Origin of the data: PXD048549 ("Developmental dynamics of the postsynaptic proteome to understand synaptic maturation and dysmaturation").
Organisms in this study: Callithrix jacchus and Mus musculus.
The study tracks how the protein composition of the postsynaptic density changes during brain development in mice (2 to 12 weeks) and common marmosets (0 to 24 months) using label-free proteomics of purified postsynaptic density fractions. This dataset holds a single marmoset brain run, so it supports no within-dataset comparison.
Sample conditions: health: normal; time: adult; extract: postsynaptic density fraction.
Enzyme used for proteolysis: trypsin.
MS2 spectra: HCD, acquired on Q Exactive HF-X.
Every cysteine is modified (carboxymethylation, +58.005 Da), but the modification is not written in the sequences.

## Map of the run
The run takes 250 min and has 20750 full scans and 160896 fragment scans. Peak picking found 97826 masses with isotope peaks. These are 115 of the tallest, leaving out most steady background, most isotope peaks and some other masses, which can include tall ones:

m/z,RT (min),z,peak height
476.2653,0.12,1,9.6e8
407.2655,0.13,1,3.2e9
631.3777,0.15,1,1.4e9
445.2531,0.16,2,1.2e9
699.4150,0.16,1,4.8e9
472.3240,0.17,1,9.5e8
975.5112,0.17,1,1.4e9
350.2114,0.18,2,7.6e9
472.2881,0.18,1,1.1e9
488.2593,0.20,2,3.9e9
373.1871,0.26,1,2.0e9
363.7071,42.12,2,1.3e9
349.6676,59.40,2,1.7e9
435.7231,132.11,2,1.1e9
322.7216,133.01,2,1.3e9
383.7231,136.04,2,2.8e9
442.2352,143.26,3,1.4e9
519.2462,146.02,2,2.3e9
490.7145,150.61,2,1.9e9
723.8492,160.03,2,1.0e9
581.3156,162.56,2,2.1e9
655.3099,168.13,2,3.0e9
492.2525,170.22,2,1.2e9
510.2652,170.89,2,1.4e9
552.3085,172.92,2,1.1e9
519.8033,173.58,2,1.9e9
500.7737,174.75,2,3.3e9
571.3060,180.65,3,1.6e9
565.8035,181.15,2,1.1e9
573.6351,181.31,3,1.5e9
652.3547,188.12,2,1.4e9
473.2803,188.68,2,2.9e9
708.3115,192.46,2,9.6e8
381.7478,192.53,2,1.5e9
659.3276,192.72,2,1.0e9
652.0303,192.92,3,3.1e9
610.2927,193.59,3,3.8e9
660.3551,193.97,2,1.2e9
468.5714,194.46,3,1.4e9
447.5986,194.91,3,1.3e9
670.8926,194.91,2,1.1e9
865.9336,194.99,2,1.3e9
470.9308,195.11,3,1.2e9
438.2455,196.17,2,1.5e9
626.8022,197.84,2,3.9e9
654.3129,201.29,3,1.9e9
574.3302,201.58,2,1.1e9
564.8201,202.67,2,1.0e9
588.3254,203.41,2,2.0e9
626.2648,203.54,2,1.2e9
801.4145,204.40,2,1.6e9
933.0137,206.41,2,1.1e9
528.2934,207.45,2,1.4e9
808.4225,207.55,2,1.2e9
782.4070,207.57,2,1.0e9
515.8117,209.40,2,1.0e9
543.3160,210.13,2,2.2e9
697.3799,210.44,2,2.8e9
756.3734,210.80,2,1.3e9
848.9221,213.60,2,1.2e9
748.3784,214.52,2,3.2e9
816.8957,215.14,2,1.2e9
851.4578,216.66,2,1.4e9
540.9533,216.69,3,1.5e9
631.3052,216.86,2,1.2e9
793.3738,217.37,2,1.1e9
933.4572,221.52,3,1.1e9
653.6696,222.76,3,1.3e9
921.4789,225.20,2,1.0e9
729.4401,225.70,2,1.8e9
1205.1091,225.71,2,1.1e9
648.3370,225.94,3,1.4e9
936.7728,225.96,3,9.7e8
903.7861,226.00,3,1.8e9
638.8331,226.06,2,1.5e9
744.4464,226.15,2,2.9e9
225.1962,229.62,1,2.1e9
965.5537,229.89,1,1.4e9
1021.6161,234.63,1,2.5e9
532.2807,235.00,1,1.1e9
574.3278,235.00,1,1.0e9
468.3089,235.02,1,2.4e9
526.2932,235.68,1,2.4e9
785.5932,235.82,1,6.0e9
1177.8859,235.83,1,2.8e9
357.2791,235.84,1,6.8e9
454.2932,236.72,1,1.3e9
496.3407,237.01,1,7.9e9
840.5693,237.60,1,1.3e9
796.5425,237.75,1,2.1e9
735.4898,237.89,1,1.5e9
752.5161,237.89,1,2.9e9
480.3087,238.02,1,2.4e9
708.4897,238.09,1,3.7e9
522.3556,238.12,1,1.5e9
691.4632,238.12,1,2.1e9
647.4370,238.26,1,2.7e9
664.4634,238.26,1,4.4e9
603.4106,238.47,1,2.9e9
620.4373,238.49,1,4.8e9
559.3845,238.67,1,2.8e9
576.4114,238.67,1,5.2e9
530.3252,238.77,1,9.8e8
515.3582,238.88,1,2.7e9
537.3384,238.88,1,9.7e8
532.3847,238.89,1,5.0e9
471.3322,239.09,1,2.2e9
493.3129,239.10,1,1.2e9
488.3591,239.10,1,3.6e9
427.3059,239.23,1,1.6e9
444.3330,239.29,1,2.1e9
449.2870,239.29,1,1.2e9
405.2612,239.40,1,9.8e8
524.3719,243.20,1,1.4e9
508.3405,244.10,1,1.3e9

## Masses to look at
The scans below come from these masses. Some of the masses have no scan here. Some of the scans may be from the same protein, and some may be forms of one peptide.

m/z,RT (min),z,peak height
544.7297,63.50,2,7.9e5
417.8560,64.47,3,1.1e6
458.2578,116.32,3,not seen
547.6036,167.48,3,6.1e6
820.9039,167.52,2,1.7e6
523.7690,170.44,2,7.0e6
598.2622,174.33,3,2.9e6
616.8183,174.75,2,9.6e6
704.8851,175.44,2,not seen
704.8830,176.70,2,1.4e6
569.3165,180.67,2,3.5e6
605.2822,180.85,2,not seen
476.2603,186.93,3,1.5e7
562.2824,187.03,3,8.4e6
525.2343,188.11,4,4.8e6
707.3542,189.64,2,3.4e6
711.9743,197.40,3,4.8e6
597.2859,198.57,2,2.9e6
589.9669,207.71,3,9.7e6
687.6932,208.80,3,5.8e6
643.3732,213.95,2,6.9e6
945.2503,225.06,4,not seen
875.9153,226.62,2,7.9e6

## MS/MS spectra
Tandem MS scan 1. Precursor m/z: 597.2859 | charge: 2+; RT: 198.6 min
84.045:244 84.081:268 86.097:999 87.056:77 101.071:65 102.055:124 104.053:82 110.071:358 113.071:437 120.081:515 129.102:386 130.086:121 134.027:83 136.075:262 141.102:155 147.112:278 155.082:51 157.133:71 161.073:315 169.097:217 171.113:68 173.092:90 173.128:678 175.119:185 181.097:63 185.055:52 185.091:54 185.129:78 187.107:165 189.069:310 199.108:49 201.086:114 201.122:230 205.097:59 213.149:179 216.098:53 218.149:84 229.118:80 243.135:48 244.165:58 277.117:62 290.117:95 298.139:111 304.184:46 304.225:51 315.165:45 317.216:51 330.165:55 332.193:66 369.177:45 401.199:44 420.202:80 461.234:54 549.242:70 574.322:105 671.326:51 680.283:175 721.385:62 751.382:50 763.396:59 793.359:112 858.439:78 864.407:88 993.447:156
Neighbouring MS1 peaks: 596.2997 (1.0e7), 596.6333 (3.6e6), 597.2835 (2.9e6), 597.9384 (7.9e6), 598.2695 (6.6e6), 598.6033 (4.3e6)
Sequence: SIEALMEMNR 99%
Assignments: y1 (175.119), y3 (420.202), y4 (549.242), y5 (680.283), y6 (793.359), y7 (864.407), y8 (993.447), b2 (201.122), b3 (330.165), b4 (401.199), a2 (173.128), E-18 immonium (84.045), L/I immonium (86.097), N immonium (87.056), E immonium (102.055), M immonium (104.053)
Apparently also in the isolation window: GM(ox)TPAEAEMHFLENAK [z=3] - y1 (147.112), y2 (218.149), y3 (332.193), y4 (461.234), y6 (721.385), y7 (858.439)

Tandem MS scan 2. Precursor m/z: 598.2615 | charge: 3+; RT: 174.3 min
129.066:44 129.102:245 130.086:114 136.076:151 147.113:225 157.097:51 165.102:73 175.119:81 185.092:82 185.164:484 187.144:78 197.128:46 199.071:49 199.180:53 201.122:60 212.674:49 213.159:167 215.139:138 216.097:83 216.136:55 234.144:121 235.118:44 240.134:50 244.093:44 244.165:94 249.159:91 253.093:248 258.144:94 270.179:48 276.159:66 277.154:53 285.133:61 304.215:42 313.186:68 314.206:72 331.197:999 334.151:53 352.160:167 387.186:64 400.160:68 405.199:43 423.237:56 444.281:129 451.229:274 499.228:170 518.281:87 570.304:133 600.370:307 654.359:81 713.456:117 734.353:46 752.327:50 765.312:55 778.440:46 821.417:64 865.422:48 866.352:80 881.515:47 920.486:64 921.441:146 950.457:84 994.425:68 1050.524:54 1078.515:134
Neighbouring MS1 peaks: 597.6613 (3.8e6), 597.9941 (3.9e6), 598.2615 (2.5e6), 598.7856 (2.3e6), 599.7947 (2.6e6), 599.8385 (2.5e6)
Sequence: NEECDHTQFLIEEK 90%
Assignments: y1 (147.113), y2 (276.159), y3 (405.199), y4 (518.281), y6 (778.440), b2 (244.093), y1-18 (129.102), y1-17 (130.086), y2-18 (258.144), y3-18 (387.186), a2 (216.097)

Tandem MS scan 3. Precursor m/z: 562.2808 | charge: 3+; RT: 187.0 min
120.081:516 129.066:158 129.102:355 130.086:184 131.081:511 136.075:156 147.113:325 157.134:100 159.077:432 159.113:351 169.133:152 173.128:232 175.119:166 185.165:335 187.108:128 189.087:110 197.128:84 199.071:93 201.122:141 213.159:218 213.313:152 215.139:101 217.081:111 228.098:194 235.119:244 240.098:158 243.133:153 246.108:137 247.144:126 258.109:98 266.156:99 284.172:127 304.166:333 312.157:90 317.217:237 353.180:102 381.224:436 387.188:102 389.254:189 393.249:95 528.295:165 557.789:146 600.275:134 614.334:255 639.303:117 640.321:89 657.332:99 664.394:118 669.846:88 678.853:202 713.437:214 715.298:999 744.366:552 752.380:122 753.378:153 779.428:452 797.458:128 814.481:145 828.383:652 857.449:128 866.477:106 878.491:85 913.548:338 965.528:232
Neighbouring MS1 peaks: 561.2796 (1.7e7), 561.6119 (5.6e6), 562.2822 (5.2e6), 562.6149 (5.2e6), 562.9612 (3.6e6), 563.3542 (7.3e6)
Sequence: DRVNDDLISEFPHK 99%
Assignments: y1 (147.113), y2 (284.172), y3 (381.224), y4 (528.295), y5 (657.332), y6 (744.366), y7 (857.449), b5 (600.275), b6 (715.298), b7 (828.383), y1-18 (129.102), y1-17 (130.086), F immonium (120.081)

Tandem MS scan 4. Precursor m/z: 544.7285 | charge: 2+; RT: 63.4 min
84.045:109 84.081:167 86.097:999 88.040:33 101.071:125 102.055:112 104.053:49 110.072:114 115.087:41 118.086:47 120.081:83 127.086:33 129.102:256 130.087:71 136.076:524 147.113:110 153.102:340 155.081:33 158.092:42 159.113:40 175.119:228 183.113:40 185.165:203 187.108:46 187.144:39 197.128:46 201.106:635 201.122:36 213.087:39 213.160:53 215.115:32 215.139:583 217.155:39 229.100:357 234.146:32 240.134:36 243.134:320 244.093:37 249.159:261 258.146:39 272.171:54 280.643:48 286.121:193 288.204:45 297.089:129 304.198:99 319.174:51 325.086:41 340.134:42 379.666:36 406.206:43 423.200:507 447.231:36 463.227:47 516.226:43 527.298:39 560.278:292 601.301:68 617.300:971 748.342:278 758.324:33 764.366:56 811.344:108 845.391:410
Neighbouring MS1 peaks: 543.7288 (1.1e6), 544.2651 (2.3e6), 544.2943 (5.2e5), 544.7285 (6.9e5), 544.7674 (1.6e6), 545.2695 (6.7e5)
Sequence: YCYGPQGSR 90%
Assignments: y1 (175.119), y3 (319.174), y4 (447.231), y6 (601.301), y7 (764.366), b2 (325.086), y1-17 (158.092), y4-18^2 (215.115), a2 (297.089), Q-17 immonium (84.045), Q immonium (101.071), Y immonium (136.076)
Apparently also in the isolation window: LEPMGPGSSGR [z=2] - b2 (243.134), y4 (406.206), y5 (463.227), y6 (560.278), y7 (617.300), y8 (748.342), y9 (845.391)

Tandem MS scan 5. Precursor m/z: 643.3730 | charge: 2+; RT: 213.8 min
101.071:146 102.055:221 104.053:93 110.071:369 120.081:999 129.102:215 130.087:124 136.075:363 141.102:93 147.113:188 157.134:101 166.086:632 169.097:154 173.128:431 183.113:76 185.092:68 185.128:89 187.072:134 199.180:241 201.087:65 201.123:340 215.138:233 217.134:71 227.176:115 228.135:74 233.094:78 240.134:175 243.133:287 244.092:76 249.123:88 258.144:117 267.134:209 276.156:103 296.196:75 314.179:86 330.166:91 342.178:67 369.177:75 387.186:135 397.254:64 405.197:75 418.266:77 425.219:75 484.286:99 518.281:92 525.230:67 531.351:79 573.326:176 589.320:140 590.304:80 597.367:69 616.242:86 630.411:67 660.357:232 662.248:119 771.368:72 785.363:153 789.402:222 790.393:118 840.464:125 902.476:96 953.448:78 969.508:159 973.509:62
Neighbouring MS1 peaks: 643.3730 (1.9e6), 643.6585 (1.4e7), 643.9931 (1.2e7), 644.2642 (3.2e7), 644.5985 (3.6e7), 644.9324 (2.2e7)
Sequence: EGLQDIVIGITK 90%
Assignments: y1 (147.113), y4 (418.266), y5 (531.351), y6 (630.411), b2 (187.072), y1-18 (129.102), y1-17 (130.087), b5-18 (525.230), a1 (102.055), Q immonium (101.071)

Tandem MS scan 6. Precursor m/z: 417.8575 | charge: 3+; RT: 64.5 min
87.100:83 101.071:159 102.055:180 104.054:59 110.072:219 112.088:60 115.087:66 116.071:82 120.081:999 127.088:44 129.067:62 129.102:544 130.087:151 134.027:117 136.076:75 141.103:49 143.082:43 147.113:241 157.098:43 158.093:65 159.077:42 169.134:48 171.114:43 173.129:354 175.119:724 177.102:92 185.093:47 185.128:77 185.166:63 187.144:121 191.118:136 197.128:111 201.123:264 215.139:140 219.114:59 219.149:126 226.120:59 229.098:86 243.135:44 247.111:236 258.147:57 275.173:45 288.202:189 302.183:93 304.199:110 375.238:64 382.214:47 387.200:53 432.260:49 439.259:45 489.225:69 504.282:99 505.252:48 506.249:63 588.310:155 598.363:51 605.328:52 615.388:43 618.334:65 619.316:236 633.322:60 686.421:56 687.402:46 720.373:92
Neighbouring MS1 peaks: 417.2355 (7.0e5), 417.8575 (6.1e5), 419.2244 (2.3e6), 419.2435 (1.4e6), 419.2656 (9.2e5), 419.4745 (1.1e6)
Sequence: CLDDKDESIR 99%
Assignments: y1 (175.119), y2 (288.202), y3 (375.238), y4 (504.282), y5 (619.316), y8^2 (489.225), y1-17 (158.093), a1 (134.027), a2 (247.111), E immonium (102.055), R-17 immonium (112.088)

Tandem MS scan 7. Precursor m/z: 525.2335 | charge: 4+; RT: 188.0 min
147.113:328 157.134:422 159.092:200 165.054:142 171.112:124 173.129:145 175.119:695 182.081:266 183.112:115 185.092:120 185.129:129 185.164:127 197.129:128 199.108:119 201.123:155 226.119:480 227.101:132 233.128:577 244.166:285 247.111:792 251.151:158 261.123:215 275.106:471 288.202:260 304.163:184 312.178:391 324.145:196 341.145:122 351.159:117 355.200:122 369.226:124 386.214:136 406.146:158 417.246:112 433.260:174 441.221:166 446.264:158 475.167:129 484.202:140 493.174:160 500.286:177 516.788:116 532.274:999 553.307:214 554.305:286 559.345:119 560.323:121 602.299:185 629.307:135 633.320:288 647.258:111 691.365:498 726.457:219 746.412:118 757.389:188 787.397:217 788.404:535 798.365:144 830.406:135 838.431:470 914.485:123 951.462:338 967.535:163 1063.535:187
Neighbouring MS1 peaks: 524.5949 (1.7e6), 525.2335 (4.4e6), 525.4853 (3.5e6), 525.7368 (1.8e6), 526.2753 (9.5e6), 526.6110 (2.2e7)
Sequence: CLMSPENSDPQFHLEHR 99%
Assignments: y1 (175.119), y2 (312.178), y3 (441.221), y4 (554.305), y5 (691.365), y6 (838.431), y8 (1063.535), y8^2 (532.274), b2 (275.106), b3 (406.146), b4 (493.174), b4-18 (475.167), a2 (247.111), int. PEN (341.145)

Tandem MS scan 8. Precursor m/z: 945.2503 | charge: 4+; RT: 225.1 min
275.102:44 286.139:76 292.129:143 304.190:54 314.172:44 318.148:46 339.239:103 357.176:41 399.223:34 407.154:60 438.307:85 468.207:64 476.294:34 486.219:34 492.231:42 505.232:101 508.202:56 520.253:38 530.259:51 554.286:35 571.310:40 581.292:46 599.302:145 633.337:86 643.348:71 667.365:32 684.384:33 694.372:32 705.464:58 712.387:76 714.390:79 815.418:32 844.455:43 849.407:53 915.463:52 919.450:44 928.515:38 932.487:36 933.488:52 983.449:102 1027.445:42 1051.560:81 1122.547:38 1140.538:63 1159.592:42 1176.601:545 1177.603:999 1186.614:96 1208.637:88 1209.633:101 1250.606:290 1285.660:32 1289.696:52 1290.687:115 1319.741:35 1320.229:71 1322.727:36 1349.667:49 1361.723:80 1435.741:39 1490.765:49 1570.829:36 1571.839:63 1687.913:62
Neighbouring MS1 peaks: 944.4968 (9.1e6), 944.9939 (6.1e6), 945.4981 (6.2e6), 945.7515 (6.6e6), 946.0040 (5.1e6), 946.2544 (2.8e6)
Sequence: YQDTPGVEHIPVVQIDLSVPLKVPGLPM(ox)SDQYVK 90%
Assignments: y8 (983.449), y8^2 (492.231), y11 (1250.606), y12 (1349.667), y15 (1687.913), y15^2 (844.455), y19^2 (1051.560), y24^2 (1319.741), b2 (292.129), b3 (407.154), b4 (508.202), b9 (1027.445), b10 (1140.538), b13 (1435.741), y8-64 (919.450), y11-64 (1186.614), y17-18^2 (928.515), b2-17 (275.102), int. GVE (286.139), int. PLK (339.239), int. QID (357.176), int. VPLK (438.307), int. PGVEH (520.253), int. PGVEHI (633.337)

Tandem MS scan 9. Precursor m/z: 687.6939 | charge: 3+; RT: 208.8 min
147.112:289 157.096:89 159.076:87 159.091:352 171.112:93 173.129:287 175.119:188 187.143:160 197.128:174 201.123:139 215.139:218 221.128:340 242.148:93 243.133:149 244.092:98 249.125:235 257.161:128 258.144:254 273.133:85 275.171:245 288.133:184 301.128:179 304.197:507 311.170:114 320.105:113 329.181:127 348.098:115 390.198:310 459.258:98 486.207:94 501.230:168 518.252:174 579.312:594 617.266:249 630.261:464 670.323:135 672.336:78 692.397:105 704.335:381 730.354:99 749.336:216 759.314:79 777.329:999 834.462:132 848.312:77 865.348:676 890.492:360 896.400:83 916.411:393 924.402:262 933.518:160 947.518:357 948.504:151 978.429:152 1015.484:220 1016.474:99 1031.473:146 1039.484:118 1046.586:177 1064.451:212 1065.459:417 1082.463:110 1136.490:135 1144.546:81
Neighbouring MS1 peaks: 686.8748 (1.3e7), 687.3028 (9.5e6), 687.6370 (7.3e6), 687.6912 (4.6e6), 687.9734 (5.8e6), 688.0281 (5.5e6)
Sequence: SHSTGFIEGVVGPTLPSTFK 90%
Assignments: y1 (147.112), y5 (579.312), y6 (692.397), y8 (890.492), y9 (947.518), y10 (1046.586), b6 (617.266), b7 (730.354), b9 (916.411), b10 (1015.484)

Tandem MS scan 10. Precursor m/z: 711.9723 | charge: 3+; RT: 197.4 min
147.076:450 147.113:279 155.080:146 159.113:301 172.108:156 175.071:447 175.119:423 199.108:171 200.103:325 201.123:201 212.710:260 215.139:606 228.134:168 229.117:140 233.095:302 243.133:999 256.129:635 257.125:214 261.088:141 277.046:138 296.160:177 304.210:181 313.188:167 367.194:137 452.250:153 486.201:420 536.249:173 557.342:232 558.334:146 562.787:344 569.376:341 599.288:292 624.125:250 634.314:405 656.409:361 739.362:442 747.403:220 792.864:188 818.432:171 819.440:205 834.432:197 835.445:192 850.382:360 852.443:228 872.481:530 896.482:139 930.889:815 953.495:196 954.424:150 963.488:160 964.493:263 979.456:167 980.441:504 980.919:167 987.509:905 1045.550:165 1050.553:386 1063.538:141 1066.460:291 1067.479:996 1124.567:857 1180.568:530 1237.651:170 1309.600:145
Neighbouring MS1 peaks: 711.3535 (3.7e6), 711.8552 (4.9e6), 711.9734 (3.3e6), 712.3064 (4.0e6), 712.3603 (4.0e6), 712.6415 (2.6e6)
Sequence: SSVCDCDALHDSESPLLAR 99%
Assignments: y1 (175.119), y5 (569.376), y6 (656.409), y8 (872.481), y9 (987.509), y10 (1124.567), y10^2 (562.787), y11 (1237.651), y14^2 (792.864), y15^2 (850.382), y16^2 (930.889), b2 (175.071), b3-18 (256.129), a2 (147.076)
Apparently also in the isolation window: IEISCALATEASR [z=2] - b2 (243.133), y6 (634.314), y7 (747.403), y8 (818.432), y9 (979.456)

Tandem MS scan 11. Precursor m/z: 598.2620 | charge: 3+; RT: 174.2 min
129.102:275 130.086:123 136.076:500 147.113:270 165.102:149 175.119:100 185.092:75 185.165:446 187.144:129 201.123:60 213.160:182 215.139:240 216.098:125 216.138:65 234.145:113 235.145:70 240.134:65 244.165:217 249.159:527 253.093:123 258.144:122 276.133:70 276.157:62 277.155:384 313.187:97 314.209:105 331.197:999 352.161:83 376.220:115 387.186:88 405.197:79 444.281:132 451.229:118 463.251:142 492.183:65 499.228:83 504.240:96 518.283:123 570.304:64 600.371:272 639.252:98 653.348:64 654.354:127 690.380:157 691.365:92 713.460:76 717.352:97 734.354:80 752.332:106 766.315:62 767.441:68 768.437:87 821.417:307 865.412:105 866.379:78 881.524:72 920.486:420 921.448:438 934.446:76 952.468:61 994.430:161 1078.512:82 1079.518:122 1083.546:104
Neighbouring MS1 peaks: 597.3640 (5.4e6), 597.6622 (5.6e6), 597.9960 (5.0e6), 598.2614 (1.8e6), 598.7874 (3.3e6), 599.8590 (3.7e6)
The same precursor as scan 2 and at about the same time. Recurring here: scan 2's y1, y2, y3 and y4.
Sequence: NEECDHTQFLIEEK 90%
Assignments: y1 (147.113), y2 (276.157), y3 (405.197), y4 (518.283), y1-18 (129.102), y1-17 (130.086), y2-18 (258.144), y3-18 (387.186), a2 (216.098)
Apparently also in the isolation window: LVTPHGESEQIGVIPSK [z=3] - b2 (213.160), y2 (234.145), b3 (314.209), y3 (331.197), y4 (444.281), y6 (600.371), y7 (713.460), b8 (821.417), b10 (1078.512)

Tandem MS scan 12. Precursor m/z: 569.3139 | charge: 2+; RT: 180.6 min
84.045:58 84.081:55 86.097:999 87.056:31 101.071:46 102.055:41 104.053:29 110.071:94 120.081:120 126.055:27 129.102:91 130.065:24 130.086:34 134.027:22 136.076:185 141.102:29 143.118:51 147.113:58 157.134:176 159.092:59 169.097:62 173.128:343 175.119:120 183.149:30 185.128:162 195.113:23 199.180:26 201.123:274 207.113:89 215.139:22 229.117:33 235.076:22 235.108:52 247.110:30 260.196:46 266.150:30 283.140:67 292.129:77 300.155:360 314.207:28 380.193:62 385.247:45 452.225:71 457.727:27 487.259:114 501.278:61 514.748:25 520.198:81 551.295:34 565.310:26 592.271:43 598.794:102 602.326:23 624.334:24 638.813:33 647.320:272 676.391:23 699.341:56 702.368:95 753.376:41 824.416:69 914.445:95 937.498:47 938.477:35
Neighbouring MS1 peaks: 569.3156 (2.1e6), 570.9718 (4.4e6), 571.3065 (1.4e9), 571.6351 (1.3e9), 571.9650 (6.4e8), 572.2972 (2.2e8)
Sequence: SLLAENSYIK 85%
Assignments: y1 (147.113), y2 (260.196), y5 (624.334), y6 (753.376), y7 (824.416), y8 (937.498), b2 (201.123), b3 (314.207), b4 (385.247), y1-18 (129.102), y1-17 (130.086), a2 (173.128), E-18 immonium (84.045), K-17 immonium (84.081), L/I immonium (86.097), N immonium (87.056), E immonium (102.055), Y immonium (136.076)

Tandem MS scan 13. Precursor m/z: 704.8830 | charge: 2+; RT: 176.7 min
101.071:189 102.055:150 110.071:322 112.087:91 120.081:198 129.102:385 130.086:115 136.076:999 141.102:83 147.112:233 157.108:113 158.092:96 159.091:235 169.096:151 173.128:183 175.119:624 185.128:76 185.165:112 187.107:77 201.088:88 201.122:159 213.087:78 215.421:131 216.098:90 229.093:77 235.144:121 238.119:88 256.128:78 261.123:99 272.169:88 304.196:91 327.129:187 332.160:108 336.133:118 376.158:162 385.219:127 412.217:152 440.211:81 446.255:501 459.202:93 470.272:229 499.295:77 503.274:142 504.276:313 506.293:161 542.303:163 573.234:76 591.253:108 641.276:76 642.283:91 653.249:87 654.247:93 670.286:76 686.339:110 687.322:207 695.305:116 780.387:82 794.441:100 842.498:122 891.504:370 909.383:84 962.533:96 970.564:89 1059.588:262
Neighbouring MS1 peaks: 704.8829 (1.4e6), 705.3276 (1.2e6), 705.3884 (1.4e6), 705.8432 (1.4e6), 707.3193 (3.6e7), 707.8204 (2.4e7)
Sequence: VSYPAPPQVPPTR 99%
Assignments: y1 (175.119), y4 (470.272), y7 (794.441), y8 (891.504), y8^2 (446.255), y9 (962.533), y10 (1059.588), b2 (187.107), y1-18 (157.108), y1-17 (158.092), b2-18 (169.096), b3-18 (332.160), Q immonium (101.071), R-17 immonium (112.087), Y immonium (136.076)

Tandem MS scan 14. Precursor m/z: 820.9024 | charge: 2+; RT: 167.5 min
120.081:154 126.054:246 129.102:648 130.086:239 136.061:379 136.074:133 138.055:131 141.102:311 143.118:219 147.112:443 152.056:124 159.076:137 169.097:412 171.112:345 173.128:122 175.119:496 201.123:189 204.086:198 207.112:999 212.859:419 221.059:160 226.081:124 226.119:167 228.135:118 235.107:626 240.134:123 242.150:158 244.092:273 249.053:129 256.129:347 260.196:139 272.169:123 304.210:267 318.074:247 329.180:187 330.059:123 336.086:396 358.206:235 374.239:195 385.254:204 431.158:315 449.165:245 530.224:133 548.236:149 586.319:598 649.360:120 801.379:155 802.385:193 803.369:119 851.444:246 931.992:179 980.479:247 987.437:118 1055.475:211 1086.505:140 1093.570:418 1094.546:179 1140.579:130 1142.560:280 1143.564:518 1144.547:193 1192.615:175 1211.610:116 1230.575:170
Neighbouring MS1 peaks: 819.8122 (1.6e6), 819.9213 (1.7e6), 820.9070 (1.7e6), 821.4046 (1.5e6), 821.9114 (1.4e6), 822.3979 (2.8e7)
Sequence: SCSLVLEHQPDNIK 99%
Assignments: y1 (147.112), y2 (260.196), y3 (374.239), y5 (586.319), y8 (980.479), y9 (1093.570), b2 (249.053), b3 (336.086), b4 (449.165), b5 (548.236), b9 (1055.475), y1-18 (129.102), y1-17 (130.086), b3-18 (318.074), b4-18 (431.158), b5-18 (530.224), a2 (221.059)

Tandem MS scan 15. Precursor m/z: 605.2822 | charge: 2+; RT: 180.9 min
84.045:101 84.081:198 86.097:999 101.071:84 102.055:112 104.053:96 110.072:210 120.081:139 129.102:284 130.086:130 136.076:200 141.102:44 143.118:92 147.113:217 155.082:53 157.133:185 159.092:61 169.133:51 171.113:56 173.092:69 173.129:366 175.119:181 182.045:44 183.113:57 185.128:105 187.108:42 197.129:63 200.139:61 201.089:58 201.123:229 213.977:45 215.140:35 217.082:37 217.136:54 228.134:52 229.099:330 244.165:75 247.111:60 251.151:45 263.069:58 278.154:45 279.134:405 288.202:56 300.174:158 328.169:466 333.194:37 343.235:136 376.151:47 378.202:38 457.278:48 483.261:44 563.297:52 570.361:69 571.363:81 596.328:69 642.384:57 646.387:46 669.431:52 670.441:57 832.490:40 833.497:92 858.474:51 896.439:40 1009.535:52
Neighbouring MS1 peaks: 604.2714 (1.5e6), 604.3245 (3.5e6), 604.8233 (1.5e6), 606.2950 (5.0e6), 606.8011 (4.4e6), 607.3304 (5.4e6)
Sequence: SIEALM(ox)EMNR 35%; or SIEALMEM(ox)NR 20%
Assignments, assuming the first: y1 (175.119), b2 (201.123), b2-18 (183.113), a2 (173.129), E-18 immonium (84.045), L/I immonium (86.097), E immonium (102.055), M immonium (104.053)
Apparently also in the isolation window: LDM(ox)YVLNPVK [z=2] - y1 (147.113), y3 (343.235), b3 (376.151), y4 (457.278), y5 (570.361), y6 (669.431), y7 (832.490)

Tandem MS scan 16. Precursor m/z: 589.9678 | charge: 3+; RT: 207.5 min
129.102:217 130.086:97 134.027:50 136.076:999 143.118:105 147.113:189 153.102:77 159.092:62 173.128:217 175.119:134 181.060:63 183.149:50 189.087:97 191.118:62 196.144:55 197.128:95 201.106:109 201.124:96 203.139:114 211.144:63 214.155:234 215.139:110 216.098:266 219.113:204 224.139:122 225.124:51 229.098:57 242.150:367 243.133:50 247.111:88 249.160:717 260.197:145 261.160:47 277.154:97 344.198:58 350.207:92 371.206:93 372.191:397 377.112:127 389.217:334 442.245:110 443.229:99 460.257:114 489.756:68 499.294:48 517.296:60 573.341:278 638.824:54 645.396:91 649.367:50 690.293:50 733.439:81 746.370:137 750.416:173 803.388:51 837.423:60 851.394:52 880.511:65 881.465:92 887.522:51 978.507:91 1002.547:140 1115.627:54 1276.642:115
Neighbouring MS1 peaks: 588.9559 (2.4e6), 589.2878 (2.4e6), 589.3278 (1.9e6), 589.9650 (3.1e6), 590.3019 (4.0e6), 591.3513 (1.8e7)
Sequence: YISQCIDEIKQELK 99%
Assignments: y1 (147.113), y2 (260.197), y4 (517.296), y5 (645.396), y7 (887.522), y8 (1002.547), y9 (1115.627), y10 (1276.642), y10^2 (638.824), y12^2 (746.370), b2 (277.154), y1-18 (129.102), y1-17 (130.086), a2 (249.160), int. SQC (377.112), Y immonium (136.076)

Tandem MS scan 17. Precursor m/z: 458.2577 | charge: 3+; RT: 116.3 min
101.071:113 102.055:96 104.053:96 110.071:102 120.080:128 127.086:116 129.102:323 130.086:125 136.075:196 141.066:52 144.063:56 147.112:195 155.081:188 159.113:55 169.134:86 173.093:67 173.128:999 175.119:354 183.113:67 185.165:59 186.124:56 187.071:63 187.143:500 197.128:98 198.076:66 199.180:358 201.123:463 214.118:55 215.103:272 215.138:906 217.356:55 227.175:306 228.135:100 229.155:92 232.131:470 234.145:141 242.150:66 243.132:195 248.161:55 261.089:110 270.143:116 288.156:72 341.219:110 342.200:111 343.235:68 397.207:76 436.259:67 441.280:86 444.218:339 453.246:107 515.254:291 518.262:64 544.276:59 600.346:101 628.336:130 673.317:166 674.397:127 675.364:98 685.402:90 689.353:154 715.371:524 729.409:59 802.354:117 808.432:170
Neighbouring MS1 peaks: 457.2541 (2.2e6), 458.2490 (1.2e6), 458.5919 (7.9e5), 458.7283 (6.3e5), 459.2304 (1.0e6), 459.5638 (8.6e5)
Sequence: TLVPGPPGSSHPVK 90%
Assignments: y1 (147.112), y3 (343.235), y8 (808.432), y9^2 (453.246), b2 (215.138), y1-18 (129.102), y1-17 (130.086), y2-17 (229.155), b2-18 (197.128), a2 (187.143), H immonium (110.071)

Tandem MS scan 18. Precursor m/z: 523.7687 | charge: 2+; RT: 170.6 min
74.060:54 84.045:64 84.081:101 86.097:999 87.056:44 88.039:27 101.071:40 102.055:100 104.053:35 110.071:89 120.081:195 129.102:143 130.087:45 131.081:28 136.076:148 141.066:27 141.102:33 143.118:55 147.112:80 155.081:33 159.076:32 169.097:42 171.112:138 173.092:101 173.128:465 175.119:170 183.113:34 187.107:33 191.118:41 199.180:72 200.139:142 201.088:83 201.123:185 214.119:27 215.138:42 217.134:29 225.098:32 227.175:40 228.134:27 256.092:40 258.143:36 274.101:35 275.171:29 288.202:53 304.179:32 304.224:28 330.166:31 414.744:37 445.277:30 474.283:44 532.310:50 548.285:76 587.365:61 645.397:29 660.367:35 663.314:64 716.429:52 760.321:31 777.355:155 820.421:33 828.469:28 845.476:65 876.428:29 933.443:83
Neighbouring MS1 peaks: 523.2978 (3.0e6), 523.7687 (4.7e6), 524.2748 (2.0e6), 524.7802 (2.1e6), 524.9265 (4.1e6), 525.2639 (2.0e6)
Sequence: LGVNDCVLR 99%
Assignments: y1 (175.119), y2 (288.202), y4 (548.285), y5 (663.314), y6 (777.355), y7 (876.428), y8 (933.443), b2 (171.112), y6-17 (760.321), a2 (143.118), L/I immonium (86.097), N immonium (87.056), D immonium (88.039)

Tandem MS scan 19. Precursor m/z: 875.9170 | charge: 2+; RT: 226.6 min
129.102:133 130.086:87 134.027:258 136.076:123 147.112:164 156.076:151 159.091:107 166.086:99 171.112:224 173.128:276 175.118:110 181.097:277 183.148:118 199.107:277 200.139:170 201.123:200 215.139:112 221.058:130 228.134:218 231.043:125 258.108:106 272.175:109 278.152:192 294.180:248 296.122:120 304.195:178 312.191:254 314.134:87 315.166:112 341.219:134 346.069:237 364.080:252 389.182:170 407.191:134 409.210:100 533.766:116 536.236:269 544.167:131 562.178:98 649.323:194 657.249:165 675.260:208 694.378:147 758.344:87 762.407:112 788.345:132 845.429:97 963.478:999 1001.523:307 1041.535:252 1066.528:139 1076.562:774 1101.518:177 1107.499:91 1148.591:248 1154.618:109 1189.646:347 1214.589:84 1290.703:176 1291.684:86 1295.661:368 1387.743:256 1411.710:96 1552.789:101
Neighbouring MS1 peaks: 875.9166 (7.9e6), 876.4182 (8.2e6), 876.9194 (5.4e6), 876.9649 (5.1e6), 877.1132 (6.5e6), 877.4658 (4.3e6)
Sequence: CSDPTLLSNLLEEMK 99%
Assignments: y1 (147.112), y2 (278.152), y3 (407.191), y4 (536.236), y5 (649.323), y6 (762.407), y8 (963.478), y9 (1076.562), y10 (1189.646), y11 (1290.703), y12 (1387.743), y12^2 (694.378), b3 (364.080), b5 (562.178), b6 (675.260), b7 (788.345), y1-18 (129.102), y1-17 (130.086), y3-18 (389.182), b2-18 (231.043), b3-18 (346.069), b5-18 (544.167), b6-18 (657.249), a1 (134.027), a2 (221.058), int. PT-28 (171.112), int. LS-28 (173.128), int. PT-18 (181.097), int. PT (199.107), int. NL-28 (200.139), int. LS (201.123), int. TL (215.139), int. NL (228.134), int. PTL-18 (294.180), int. DPT-18 (296.122), int. PTL (312.191), int. DPT (314.134), int. LSN (315.166), int. NLL (341.219)

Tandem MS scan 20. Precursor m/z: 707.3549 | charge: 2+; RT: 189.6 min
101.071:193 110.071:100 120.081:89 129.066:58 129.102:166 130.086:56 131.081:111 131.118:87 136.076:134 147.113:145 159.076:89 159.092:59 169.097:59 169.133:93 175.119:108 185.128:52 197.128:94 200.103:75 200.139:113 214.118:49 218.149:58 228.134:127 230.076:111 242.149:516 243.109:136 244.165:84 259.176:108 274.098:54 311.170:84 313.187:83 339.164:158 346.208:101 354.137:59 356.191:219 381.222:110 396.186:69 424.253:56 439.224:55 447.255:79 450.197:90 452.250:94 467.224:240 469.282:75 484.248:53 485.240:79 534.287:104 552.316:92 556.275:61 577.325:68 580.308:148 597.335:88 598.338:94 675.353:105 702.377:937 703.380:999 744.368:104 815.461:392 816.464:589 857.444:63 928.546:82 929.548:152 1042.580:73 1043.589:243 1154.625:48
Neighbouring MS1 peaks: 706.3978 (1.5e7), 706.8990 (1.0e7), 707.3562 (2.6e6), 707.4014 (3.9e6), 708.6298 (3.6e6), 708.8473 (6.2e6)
Against scan 3, the neutral mass is about 271.13 Da lighter. The peaks in common include scan 3's y1, y3, y6 and y7.
Sequence: VNDDLISEFPHK 90%
Assignments: y1 (147.113), y3 (381.222), y6 (744.368), y7 (857.444), b2 (214.118), y1-18 (129.102), y1-17 (130.086), y9-18^2 (534.287), H immonium (110.071), F immonium (120.081)
Apparently also in the isolation window: GALQNIIPASTGAAK [z=2] - b2 (129.066), y2 (218.149), b3 (242.149), y4 (346.208), y5 (447.255), b5 (484.248), b6 (597.335), y8 (702.377), y9 (815.461), y10 (928.546), y11 (1042.580)

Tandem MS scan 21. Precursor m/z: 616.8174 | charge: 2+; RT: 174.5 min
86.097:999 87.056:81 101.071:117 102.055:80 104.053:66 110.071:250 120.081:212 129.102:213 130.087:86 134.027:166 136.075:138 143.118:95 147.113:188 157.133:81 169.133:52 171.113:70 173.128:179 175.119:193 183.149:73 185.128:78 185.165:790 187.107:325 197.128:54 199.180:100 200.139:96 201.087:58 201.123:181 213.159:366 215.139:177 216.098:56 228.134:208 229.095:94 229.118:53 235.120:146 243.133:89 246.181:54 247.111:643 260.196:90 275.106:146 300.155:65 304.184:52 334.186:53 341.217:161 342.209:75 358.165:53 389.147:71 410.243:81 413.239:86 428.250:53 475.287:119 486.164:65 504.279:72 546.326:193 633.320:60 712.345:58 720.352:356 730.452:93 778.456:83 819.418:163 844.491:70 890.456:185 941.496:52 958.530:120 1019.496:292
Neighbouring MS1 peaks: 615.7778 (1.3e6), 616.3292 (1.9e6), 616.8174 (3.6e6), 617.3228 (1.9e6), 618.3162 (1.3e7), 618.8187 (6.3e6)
Sequence: CLNNLAASQLK 99%
Assignments: y1 (147.113), y2 (260.196), y4 (475.287), y5 (546.326), y7 (730.452), y8 (844.491), y9 (958.530), b2 (275.106), b3 (389.147), y1-18 (129.102), y1-17 (130.087), y9-17 (941.496), b4-17 (486.164), a1 (134.027), a2 (247.111), L/I immonium (86.097), N immonium (87.056), Q immonium (101.071)

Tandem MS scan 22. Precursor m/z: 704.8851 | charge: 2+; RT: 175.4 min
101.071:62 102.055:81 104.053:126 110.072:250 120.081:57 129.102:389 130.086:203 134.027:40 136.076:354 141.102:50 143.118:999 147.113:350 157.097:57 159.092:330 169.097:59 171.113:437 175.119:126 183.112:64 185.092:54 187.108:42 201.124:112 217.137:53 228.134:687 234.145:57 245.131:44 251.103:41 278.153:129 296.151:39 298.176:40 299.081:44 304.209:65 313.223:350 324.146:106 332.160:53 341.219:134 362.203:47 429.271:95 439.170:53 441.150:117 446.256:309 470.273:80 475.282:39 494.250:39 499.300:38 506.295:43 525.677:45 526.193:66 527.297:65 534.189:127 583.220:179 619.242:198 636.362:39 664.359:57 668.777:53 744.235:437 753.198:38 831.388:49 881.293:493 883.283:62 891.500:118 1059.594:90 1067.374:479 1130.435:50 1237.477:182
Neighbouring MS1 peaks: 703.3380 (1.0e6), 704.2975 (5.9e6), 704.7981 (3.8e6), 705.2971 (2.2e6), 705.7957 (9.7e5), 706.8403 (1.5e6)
The same precursor as scan 13. Shared peaks include that scan's b2, y1, y4, y8, y8^2 and y10.
Sequence: VSYPAPPQVPPTR 90%
Assignments: y1 (175.119), y4 (470.273), y8 (891.500), y8^2 (446.256), y10 (1059.594), b2 (187.108), b2-18 (169.097), b3-18 (332.160), Q immonium (101.071), Y immonium (136.076)

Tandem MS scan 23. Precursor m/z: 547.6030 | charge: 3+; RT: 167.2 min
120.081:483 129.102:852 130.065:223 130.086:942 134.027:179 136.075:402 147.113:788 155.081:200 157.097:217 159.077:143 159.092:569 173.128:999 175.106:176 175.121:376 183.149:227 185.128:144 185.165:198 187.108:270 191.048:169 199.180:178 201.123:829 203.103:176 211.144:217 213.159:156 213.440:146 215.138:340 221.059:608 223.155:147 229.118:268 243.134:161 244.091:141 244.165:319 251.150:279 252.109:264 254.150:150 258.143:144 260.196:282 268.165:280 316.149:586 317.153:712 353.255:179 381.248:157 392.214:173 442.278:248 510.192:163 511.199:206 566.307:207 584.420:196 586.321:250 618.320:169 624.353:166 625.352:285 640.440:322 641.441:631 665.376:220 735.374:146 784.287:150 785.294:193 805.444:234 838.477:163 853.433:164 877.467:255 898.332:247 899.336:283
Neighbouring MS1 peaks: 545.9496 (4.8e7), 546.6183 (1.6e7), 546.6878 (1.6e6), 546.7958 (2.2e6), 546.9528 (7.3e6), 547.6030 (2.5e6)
Same neutral mass as scan 14, in a different charge state and at about the same time. Shared peaks include scan 14's y1, y2 and y5.
Sequence: SCSLVLEHQPDNIK 60%
Assignments: y1 (147.113), y2 (260.196), y5 (586.321), y1-18 (129.102), y1-17 (130.086), a2 (221.059)

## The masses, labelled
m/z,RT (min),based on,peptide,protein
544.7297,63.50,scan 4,YCYGPQGSR,FKBP8
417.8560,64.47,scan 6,CLDDKDESIR,AP3D1
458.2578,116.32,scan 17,TLVPGPPGSSHPVK,FKBP8
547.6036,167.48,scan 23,SCSLVLEHQPDNIK (uncertain),"FKBP8, if the peptide is right"
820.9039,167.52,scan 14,SCSLVLEHQPDNIK,FKBP8
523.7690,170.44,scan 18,LGVNDCVLR,DLG3
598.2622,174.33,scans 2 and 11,NEECDHTQFLIEEK,GUCY1B1
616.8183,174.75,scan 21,CLNNLAASQLK,FKBP8
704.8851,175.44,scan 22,VSYPAPPQVPPTR,DLG3
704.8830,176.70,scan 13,VSYPAPPQVPPTR,DLG3
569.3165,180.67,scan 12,SLLAENSYIK,AP3D1
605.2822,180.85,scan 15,SIEALM(ox)EMNR (only a guess),"DLG3, if the peptide is right"
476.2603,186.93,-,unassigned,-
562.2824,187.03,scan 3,DRVNDDLISEFPHK,DLG3
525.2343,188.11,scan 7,CLMSPENSDPQFHLEHR,GUCY1B1
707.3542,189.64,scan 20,VNDDLISEFPHK,DLG3
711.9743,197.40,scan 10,SSVCDCDALHDSESPLLAR,NUAK1
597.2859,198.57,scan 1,SIEALMEMNR,DLG3
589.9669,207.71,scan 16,YISQCIDEIKQELK,AP3D1
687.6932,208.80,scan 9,SHSTGFIEGVVGPTLPSTFK,NUAK1
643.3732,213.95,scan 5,EGLQDIVIGITK,GUCY1B1
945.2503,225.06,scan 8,YQDTPGVEHIPVVQIDLSVPLKVPGLPM(ox)SDQYVK,AP3D1
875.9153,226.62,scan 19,CSDPTLLSNLLEEMK,AP3D1

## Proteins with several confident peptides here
- Scans 1, 3, 13, 18, 20 and 22: 5 peptides of Disks large homolog 3 isoform a (DLG3, U3EMM9). These scans cover residues 177-185, 354-366, 652-665 and 761-770 of its 831 residues. Scan 15 may belong here too.
- Scans 2, 5, 7 and 11: 3 peptides of Guanylate cyclase soluble subunit beta-1 (GUCY1B1, A0A2R8MZU4). These scans cover residues 140-151, 171-184 and 571-587 of its 661 residues.
- Scans 4, 14, 17 and 21: 4 peptides of peptidylprolyl isomerase (FKBP8, F7GX44). These scans cover residues 163-176, 234-242, 332-342 and 352-365 of its 470 residues. Scan 23 may belong here too.
- Scans 6, 8, 12, 16 and 19: 5 peptides of AP-3 complex subunit delta-1 (AP3D1, U3FNV2). These scans cover residues 35-48, 348-357, 693-726, 987-996 and 1197-1211 of its 1217 residues.
- Scans 9 and 10: 2 peptides of non-specific serine/threonine protein kinase (NUAK1, F7DDD3). These scans cover residues 318-336 and 417-436 of its 667 residues.